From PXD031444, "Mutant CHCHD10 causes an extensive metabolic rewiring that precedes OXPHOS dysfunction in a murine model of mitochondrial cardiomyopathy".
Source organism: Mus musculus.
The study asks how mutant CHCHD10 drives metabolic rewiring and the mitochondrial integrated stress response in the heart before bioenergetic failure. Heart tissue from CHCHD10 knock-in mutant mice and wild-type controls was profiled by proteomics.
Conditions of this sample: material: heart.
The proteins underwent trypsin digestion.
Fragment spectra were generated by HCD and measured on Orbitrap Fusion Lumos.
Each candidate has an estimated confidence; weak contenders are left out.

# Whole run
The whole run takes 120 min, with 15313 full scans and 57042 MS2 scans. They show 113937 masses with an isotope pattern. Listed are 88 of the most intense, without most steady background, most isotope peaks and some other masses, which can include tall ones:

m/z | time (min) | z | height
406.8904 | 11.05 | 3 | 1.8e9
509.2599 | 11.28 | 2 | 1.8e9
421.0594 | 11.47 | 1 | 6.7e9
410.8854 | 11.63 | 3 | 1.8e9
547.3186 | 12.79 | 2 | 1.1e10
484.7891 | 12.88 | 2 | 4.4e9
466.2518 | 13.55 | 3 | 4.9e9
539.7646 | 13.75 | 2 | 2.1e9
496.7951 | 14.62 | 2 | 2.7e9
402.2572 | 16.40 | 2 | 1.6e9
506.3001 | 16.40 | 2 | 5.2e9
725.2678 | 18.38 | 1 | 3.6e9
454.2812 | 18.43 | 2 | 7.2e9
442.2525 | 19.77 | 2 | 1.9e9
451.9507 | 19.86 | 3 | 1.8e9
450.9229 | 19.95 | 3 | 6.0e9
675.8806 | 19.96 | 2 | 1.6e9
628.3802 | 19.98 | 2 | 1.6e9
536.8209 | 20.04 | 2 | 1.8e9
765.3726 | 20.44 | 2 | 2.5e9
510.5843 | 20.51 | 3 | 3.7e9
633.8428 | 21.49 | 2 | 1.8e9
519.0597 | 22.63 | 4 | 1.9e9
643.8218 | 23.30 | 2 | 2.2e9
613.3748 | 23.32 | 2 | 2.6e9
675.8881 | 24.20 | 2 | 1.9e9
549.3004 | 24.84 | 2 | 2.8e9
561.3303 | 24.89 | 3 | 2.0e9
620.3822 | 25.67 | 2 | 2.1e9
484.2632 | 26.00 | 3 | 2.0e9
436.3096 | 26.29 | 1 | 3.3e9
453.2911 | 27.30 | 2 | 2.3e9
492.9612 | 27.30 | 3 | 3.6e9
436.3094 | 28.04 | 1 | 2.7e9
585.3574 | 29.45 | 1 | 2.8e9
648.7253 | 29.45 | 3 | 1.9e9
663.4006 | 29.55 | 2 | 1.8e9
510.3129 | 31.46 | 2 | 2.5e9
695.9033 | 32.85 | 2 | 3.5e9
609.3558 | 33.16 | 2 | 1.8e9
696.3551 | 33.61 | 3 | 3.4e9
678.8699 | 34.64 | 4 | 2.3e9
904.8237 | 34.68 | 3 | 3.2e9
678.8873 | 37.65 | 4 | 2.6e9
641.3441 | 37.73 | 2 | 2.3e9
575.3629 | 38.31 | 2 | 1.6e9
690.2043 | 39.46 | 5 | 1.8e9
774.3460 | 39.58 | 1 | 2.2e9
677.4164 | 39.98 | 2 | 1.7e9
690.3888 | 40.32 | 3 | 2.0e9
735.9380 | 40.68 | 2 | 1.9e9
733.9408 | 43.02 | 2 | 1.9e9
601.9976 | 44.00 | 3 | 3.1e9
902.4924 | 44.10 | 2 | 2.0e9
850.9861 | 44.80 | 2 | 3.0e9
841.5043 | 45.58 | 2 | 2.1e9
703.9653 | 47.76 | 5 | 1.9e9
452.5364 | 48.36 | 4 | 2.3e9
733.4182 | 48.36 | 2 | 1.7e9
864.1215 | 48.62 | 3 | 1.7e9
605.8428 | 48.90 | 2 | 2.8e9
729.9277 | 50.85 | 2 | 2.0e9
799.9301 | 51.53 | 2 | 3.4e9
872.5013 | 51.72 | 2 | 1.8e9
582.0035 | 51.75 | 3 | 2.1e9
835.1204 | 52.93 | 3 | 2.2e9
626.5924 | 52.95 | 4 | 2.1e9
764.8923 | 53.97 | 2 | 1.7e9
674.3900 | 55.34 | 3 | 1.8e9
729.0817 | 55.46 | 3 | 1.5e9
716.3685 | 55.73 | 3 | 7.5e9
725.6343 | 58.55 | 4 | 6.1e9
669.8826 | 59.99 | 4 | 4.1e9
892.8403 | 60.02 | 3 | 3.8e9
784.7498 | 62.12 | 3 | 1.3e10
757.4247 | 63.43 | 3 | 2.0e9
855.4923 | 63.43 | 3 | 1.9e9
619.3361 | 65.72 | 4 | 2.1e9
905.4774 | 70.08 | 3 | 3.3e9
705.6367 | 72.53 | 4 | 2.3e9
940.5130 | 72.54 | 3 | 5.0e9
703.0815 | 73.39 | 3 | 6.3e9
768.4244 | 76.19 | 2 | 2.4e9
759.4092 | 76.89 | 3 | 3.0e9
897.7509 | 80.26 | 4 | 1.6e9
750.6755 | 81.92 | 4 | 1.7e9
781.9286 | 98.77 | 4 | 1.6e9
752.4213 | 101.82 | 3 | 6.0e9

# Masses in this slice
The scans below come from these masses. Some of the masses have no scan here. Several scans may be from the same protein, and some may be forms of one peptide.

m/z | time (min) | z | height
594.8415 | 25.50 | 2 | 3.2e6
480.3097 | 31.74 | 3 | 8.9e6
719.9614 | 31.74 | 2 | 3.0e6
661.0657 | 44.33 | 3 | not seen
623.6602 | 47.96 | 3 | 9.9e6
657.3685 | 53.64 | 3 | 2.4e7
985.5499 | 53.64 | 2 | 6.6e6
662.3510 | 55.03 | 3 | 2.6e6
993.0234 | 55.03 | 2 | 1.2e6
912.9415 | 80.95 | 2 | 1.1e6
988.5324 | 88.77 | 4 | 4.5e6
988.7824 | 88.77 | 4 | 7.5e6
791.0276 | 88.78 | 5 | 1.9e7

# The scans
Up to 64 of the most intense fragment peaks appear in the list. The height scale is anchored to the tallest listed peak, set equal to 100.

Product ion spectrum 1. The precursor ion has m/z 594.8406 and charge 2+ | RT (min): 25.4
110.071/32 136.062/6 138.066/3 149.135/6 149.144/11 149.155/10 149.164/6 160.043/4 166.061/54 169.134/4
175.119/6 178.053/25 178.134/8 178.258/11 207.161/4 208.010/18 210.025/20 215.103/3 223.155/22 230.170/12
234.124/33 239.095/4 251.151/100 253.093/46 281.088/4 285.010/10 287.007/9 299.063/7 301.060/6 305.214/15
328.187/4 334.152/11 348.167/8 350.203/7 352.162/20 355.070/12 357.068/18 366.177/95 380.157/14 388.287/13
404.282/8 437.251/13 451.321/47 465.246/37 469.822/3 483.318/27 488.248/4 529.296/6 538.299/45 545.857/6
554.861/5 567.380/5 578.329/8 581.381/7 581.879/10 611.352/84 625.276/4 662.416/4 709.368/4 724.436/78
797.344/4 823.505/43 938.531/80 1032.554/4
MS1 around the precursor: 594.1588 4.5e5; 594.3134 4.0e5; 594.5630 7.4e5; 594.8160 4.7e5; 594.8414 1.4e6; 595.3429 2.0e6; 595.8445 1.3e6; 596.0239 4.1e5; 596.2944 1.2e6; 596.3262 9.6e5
Interpreted peaks:
251.151	b2
366.177	b3
611.352	y2
938.531	y5
724.436	y3
451.321	y1
253.093	int HD
538.299	y6(2+)
823.505	y4
465.246	b4
110.071	imm. H
223.155	a2
352.162	int HDV
305.214	tag ion
437.251	a4
348.167	b3-H2O
578.329	b5
529.296	y6-H2O(2+)
328.187	int DVL
215.103	int DV
Rank 1: IHDVLC[+57.0215]K[+304.2071]
Conf.: very high
Protein: Leucine-rich PPR motif-containing protein, mitochondrial (Lrpprc, Q6PB66)

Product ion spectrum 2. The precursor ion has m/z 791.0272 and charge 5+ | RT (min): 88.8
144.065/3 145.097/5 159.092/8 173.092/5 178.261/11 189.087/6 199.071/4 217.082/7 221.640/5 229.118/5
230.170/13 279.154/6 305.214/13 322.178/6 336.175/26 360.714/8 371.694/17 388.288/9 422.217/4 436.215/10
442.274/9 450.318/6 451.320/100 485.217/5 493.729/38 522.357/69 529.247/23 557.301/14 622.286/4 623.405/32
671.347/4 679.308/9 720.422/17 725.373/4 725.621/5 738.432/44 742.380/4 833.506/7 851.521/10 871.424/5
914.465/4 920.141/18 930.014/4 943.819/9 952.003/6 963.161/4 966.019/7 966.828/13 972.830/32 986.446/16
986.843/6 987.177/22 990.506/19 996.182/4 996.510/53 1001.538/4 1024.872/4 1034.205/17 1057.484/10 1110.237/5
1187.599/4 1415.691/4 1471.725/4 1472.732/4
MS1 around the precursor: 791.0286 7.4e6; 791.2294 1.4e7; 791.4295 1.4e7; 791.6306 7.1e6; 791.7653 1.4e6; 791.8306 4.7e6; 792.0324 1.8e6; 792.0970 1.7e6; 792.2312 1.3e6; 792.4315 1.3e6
Interpreted peaks:
451.320	y1
522.357	y2
996.510	b21(3+)
738.432	y4
493.729	b6(2+)
972.830	b20(3+)
623.405	y3
336.175	b3(2+)
529.247	b7(2+)
920.141	b18(3+)
1034.205	b22(3+)
371.694	b4(2+)
720.422	y4-H2O
986.446	b6
557.301	b2
305.214	tag ion
851.521	y5
436.215	b5(2+)
1057.484	b7
442.274	b1
943.819	b19(3+)
679.308	b9(2+)
159.092	imm. W
360.714	y4-H2O(2+)
833.506	y5-H2O
217.082	int DT
952.003	b11(2+)
279.154	b2(2+)
189.087	int DT-CO
485.217	b6-NH3(2+)
145.097	int TA-CO
871.424	b5
1110.237	b24(3+)
229.118	int EV
173.092	int TA
221.640	b1(2+)
742.380	b4
671.347	b3
199.071	int DT-H2O
1187.599	b15(2+)
622.286	b8(2+)
Rank 1: [+304.2071]-HDNAEDAWNLK[+304.2071]QEVDRLDASAILDTAK[+304.2071]
Conf.: very high
Protein: Leucine-rich PPR motif-containing protein, mitochondrial (Lrpprc, Q6PB66)

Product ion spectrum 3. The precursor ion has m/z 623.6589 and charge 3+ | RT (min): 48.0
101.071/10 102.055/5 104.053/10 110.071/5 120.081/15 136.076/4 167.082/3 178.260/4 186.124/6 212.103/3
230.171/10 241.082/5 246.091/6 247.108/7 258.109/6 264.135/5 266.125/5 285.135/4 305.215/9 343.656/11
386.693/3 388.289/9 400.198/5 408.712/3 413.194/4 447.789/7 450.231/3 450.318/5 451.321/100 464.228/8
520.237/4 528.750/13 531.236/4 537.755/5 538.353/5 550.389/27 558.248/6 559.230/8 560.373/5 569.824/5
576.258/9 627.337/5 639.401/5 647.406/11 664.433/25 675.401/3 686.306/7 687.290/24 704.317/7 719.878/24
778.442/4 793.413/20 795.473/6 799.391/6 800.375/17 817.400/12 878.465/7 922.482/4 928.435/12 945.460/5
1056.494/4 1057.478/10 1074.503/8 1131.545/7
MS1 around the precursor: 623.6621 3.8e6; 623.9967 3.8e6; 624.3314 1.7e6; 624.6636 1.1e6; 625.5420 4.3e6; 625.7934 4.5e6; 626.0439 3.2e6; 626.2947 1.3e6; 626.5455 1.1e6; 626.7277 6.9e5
Interpreted peaks:
451.321	y1
550.389	y2
664.433	y3
687.290	b5-NH3
800.375	b6-NH3
120.081	imm. F
528.750	b8-H2O(2+)
817.400	b6
928.435	b7-NH3
647.406	y3-NH3
343.656	b5-H2O(2+)
1057.478	b8-NH3
101.071	a1
104.053	imm. M
576.258	b4
305.215	tag ion
464.228	b7-H2O(2+)
559.230	b4-NH3
1074.503	b8
704.317	b5
686.306	b5-H2O
795.473	y4
558.248	b4-H2O
258.109	int QE
799.391	b6-H2O
246.091	int MN
264.135	a2
266.125	int HQ
102.055	imm. E
110.071	imm. H
945.460	b7
400.198	b6-H2O(2+)
537.755	b8(2+)
285.135	int FH
413.194	int FHQ
778.442	y4-NH3
136.076	imm. Y
1056.494	b8-H2O
Rank 1: QYFHQLQEMNVK[+304.2071]
Conf.: very high
Protein: Leucine-rich PPR motif-containing protein, mitochondrial (Lrpprc, Q6PB66)

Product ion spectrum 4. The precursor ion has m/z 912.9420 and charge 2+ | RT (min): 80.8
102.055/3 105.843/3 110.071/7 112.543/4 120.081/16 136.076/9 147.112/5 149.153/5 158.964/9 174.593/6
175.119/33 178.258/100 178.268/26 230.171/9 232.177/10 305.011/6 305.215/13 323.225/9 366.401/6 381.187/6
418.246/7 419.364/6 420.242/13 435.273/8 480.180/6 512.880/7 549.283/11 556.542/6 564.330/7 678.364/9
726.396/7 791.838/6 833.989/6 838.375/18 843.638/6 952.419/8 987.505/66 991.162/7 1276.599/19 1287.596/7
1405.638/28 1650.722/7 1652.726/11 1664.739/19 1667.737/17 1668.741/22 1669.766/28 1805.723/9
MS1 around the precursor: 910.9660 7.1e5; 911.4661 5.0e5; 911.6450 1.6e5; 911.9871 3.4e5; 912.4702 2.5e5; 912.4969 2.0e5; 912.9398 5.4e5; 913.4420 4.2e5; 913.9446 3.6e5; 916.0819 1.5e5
Interpreted peaks:
987.505	y8
175.119	y1
1405.638	y12
1276.599	y11
838.375	b5
120.081	imm. F
420.242	b1
305.215	tag ion
549.283	b2
952.419	b6
435.273	y3
564.330	y4-H2O
726.396	y6
418.246	y3-NH3
102.055	imm. E
Rank 1: [+304.2071]-DESSDNFGSFFLR
Conf.: very high
Protein: Leucine-rich PPR motif-containing protein, mitochondrial (Lrpprc, Q6PB66)

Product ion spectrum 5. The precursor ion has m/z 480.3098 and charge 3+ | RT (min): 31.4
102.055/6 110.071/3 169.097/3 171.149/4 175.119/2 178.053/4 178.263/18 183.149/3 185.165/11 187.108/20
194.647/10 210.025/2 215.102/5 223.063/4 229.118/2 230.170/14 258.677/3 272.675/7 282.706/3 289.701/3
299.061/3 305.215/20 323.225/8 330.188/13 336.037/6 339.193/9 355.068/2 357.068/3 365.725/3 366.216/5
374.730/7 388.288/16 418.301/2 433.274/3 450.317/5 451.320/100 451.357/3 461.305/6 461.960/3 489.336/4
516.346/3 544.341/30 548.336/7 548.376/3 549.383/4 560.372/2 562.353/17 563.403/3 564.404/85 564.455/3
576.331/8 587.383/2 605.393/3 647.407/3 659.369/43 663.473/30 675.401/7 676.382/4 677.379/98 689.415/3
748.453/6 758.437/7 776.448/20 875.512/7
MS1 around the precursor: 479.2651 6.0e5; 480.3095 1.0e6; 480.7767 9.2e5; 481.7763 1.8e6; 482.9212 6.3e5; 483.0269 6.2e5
Interpreted peaks:
451.320	y1
677.379	b3
564.404	y2
659.369	b3-H2O
544.341	b2-H2O
663.473	y3
187.108	int DV-CO
305.215	tag ion
776.448	b4
562.353	b2
330.188	b3-H2O(2+)
339.193	b3(2+)
758.437	b4-H2O
548.336	int K[+304.2071]D
272.675	b2-H2O(2+)
875.512	b5
102.055	a1
748.453	a4
215.102	int DV
647.407	int K[+304.2071]DV
282.706	y2(2+)
Rank 1: EK[+304.2071]DVVIK[+304.2071]
Conf.: high
Protein: Leucine-rich PPR motif-containing protein, mitochondrial (Lrpprc, Q6PB66)

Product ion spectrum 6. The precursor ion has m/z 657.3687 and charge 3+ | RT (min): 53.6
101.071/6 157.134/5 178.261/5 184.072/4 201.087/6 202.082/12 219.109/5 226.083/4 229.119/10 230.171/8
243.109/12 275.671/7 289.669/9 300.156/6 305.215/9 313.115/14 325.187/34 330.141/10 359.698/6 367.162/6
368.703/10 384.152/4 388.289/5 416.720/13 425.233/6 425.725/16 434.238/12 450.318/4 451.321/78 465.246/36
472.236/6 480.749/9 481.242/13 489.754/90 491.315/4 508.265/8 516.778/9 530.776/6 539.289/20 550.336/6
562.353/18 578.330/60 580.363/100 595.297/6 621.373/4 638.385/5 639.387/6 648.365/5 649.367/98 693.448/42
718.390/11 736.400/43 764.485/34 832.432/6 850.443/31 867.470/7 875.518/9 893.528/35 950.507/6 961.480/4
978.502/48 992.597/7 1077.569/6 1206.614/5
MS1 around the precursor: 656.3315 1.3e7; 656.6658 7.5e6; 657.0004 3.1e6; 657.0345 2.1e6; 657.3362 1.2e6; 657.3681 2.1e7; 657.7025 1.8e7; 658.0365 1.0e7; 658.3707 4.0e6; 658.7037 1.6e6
Interpreted peaks:
580.363	y2
649.367	b3
451.321	y1
578.330	b2
978.502	b6
736.400	b4
693.448	y3
465.246	b1
893.528	y5
764.485	y4
850.443	b5
562.353	y2-H2O
243.109	int NQ
202.082	int SN
718.390	b4-H2O
330.141	int SNQ
229.119	int VE
875.518	y5-H2O
305.215	tag ion
992.597	y6
550.336	a2
201.087	int EA
1077.569	b7
101.071	imm. Q
300.156	int VEA
950.507	a6
832.432	b5-H2O
1206.614	b8
961.480	b6-NH3
184.072	int SN-H2O
621.373	a3
Rank 1: [+304.2071]-C[+57.0215]IASNQVEALEK[+304.2071]
Conf.: very high
Protein: Leucine-rich PPR motif-containing protein, mitochondrial (Lrpprc, Q6PB66)

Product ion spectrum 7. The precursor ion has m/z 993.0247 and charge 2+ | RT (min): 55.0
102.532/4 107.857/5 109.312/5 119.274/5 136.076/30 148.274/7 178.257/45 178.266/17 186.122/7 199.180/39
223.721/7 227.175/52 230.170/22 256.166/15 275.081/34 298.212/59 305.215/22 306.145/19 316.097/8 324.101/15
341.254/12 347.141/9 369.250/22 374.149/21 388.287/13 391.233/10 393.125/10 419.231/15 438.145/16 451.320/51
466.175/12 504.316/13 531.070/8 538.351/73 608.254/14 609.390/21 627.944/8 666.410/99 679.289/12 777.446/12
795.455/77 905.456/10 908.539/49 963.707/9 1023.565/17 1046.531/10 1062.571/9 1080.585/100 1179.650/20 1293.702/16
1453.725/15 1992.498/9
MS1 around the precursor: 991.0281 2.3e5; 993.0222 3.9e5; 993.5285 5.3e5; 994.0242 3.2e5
Interpreted peaks:
1080.585	y8
666.410	y4
795.455	y5
538.351	y2
298.212	b3
227.175	b2
451.320	y1
908.539	y6
199.180	a2
275.081	int C[+57.0215]N
136.076	imm. Y
369.250	b4
305.215	tag ion
609.390	y3
374.149	int C[+57.0215]NV
1179.650	y9
306.145	int AAY
1023.565	y7
438.145	int YC[+57.0215]N
1293.702	y10
324.101	int YC[+57.0215]
419.231	int IAAY
1453.725	y11
256.166	int IAA
341.254	a4
777.446	y5-H2O
466.175	int AAYC[+57.0215]
905.456	b8
1062.571	y8-H2O
Rank 1: LIAAYC[+57.0215]NVGDIEGASK[+304.2071]
Conf.: very high
Protein: Leucine-rich PPR motif-containing protein, mitochondrial (Lrpprc, Q6PB66)

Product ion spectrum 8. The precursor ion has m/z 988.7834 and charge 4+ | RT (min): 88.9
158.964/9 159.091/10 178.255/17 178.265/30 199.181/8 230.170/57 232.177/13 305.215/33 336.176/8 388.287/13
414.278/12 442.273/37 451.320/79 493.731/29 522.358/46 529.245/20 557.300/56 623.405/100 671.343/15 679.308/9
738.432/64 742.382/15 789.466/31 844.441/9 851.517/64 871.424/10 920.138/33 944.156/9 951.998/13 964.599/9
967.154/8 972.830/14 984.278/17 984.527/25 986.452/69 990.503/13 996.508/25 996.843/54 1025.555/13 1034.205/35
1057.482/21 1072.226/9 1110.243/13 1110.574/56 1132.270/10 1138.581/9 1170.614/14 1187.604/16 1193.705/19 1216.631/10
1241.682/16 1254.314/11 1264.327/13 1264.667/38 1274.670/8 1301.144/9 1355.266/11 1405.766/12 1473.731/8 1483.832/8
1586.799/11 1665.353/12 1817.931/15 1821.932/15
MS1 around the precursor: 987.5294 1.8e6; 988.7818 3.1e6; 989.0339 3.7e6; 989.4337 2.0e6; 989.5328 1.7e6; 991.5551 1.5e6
Interpreted peaks:
623.405	y3
451.320	y1
986.452	b6
738.432	y4
851.517	y5
557.300	b2
1110.574	b24(3+) iso1
996.843	b21(3+) iso1
522.358	y2
442.273	b1
1034.205	b22(3+)
920.138	b18(3+)
305.215	tag ion
789.466	y12(2+)
493.731	b6(2+)
996.508	b21(3+)
984.527	precursor-NH3(4+) iso1
1057.482	b7
529.245	b7(2+)
1193.705	y9
984.278	precursor-NH3(4+)
1187.604	b15(2+)
671.343	b3
742.382	b4
972.830	b20(3+)
1170.614	y26(3+)
1110.243	b24(3+)
951.998	b11(2+)
414.278	a1
871.424	b5
159.091	imm. W
1132.270	y25(3+)
964.599	y6
679.308	b9(2+)
336.176	b3(2+)
Rank 1: [+304.2071]-HDNAEDAWNLK[+304.2071]QEVDRLDASAILDTAK[+304.2071] picked at isotope +1
Conf.: low
Could also be: [+304.2071]-HDNAEDAWNLK[+304.2071]Q[+0.9840]EVDRLDASAILDTAK[+304.2071] [very low]
Protein: Leucine-rich PPR motif-containing protein, mitochondrial (Lrpprc, Q6PB66), if the peptide is right

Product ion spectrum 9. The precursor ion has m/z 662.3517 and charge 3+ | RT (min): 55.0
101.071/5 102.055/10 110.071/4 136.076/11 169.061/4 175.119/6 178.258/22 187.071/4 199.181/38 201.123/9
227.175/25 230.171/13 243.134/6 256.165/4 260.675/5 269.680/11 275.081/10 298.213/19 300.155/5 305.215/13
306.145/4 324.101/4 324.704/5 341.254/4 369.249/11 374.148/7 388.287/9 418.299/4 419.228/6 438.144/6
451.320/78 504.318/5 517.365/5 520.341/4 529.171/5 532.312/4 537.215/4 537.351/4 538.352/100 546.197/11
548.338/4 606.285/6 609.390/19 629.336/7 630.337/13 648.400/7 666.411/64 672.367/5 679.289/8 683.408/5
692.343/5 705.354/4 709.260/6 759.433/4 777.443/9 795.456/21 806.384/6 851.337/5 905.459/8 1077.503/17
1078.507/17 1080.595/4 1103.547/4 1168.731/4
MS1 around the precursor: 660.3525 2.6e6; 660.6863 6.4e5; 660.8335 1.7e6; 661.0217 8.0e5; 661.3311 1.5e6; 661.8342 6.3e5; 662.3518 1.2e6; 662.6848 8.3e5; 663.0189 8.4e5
The same neutral mass as scan 7, at another charge and at about the same time. The peaks in common include scan 7's b4, b8, y1, y2, y3, y4, y5 and y8.
Interpreted peaks:
538.352	y2
451.320	y1
666.411	y4
199.181	a2
227.175	b2
795.456	y5
298.213	b3
609.390	y3
1078.507	b10 iso1
1077.503	b10
305.215	tag ion
369.249	b4
269.680	y2(2+)
136.076	imm. Y
275.081	int C[+57.0215]N
102.055	imm. E
777.443	y5-H2O
905.459	b8
648.400	y4-H2O
374.148	int C[+57.0215]NV
806.384	b7
419.228	int IAAY
243.134	int IE
438.144	int YC[+57.0215]N
504.318	a5
324.704	y4-H2O(2+)
260.675	y2-H2O(2+)
692.343	b6
300.155	int IEG
324.101	int YC[+57.0215]
187.071	int EG
256.165	int IAA
169.061	int EG-H2O
306.145	int AAY
537.215	int YC[+57.0215]NV
520.341	y2-H2O
532.312	b5
1080.595	y8
341.254	a4
Rank 1: LIAAYC[+57.0215]NVGDIEGASK[+304.2071]
Conf.: very high
Protein: Leucine-rich PPR motif-containing protein, mitochondrial (Lrpprc, Q6PB66)

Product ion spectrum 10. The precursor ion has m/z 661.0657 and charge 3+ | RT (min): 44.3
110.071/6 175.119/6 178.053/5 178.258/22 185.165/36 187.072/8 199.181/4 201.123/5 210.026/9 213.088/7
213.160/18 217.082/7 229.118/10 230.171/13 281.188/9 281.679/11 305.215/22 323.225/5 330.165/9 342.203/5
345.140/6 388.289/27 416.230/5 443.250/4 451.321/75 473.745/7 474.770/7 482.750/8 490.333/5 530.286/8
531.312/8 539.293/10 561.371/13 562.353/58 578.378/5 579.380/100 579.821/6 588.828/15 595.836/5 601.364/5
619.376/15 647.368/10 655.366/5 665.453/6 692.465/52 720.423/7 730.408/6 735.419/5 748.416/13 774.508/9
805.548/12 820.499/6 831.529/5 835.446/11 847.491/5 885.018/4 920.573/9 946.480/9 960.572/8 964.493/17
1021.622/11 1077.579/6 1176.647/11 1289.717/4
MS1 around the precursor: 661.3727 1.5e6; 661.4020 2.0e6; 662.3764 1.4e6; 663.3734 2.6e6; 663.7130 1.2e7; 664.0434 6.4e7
Interpreted peaks:
579.380	y2
451.321	y1
562.353	y2-NH3
692.465	y3
185.165	a2
305.215	tag ion
213.160	b2
619.376	int EK[+304.2071]G
588.828	b8(2+)
561.371	y2-H2O
748.416	int EK[+304.2071]GE
805.548	y4
1021.622	y6
281.679	y2-NH3(2+)
1176.647	b8
229.118	int VE
774.508	b4
330.165	int TDL
920.573	y5
960.572	b6
187.072	int GE
531.312	b7(2+)
217.082	int TD
720.423	int K[+304.2071]GET
820.499	y9(2+)
579.821	b8-H2O(2+)
831.529	b5
595.836	y8-NH3(2+)
342.203	b3
601.364	int EK[+304.2071]G-H2O
490.333	int K[+304.2071]G
201.123	int VE-CO
443.250	int TDLI
885.018	y10(2+)
Rank 1: LVEK[+304.2071]GETDLIQK[+304.2071]
Conf.: very high
Protein: Leucine-rich PPR motif-containing protein, mitochondrial (Lrpprc, Q6PB66)

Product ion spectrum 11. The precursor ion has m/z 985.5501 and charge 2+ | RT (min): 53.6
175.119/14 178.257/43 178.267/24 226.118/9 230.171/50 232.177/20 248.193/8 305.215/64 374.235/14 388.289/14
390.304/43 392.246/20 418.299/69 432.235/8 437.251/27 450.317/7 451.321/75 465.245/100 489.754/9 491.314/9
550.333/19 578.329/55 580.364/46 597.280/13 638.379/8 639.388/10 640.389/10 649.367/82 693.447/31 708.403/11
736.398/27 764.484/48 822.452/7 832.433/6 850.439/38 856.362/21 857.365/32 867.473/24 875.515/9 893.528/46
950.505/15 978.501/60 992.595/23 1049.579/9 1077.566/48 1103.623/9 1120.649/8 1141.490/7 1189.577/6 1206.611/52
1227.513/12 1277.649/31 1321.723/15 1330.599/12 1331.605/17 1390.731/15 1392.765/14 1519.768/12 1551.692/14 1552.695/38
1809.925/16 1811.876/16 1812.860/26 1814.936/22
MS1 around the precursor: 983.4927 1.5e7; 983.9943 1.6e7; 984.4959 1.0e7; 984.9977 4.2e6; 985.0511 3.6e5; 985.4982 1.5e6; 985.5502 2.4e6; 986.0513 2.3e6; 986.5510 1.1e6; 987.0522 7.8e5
Same neutral mass as scan 6, at another charge and at about the same time. Shared peaks include that scan's b7, b8, y1, y2, y3, y4, y5 and y6.
Interpreted peaks:
465.245	b1
649.367	b3
451.321	y1
305.215	tag ion
978.501	b6
578.329	b2
1206.611	b8
1077.566	b7
764.484	y4
893.528	y5
580.364	y2
850.439	b5
693.447	y3
1277.649	b9
736.398	b4
437.251	a1
992.595	y6
550.333	a2
1321.723	y9
1390.731	b10
950.505	a6
1392.765	y10
1519.768	b11
708.403	a4
875.515	y5-H2O
1103.623	y7-NH3
1049.579	a7
1120.649	y7
822.452	a5
832.433	b5-H2O
1189.577	b8-NH3
Rank 1: [+304.2071]-C[+57.0215]IASNQVEALEK[+304.2071]
Conf.: very high
Protein: Leucine-rich PPR motif-containing protein, mitochondrial (Lrpprc, Q6PB66)

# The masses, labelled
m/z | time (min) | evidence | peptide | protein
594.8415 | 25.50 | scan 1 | IHDVLC[+57.0215]K[+304.2071] | Lrpprc
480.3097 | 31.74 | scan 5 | EK[+304.2071]DVVIK[+304.2071] | Lrpprc
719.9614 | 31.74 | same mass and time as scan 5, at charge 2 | EK[+304.2071]DVVIK[+304.2071] | Lrpprc
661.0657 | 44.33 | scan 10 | LVEK[+304.2071]GETDLIQK[+304.2071] | Lrpprc
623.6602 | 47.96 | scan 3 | QYFHQLQEMNVK[+304.2071] | Lrpprc
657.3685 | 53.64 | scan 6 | [+304.2071]-C[+57.0215]IASNQVEALEK[+304.2071] | Lrpprc
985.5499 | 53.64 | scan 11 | [+304.2071]-C[+57.0215]IASNQVEALEK[+304.2071] | Lrpprc
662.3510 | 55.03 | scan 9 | LIAAYC[+57.0215]NVGDIEGASK[+304.2071] | Lrpprc
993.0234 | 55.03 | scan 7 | LIAAYC[+57.0215]NVGDIEGASK[+304.2071] | Lrpprc
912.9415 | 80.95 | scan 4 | [+304.2071]-DESSDNFGSFFLR | Lrpprc
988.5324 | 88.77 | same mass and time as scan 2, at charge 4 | [+304.2071]-HDNAEDAWNLK[+304.2071]QEVDRLDASAILDTAK[+304.2071] | Lrpprc
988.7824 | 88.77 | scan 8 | [+304.2071]-HDNAEDAWNLK[+304.2071]QEVDRLDASAILDTAK[+304.2071] picked at isotope +1 (uncertain) | Lrpprc, if the peptide is right
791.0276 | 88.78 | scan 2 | [+304.2071]-HDNAEDAWNLK[+304.2071]QEVDRLDASAILDTAK[+304.2071] | Lrpprc

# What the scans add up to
- Scans 1, 2, 3, 4, 5, 6, 7, 9, 10 and 11: 8 peptides of Leucine-rich PPR motif-containing protein, mitochondrial (Lrpprc, Q6PB66). These scans cover residues 202-217, 365-377, 605-616, 723-749, 775-781, 857-875 and 929-940 of its 1392 residues. Scan 8 may belong here too.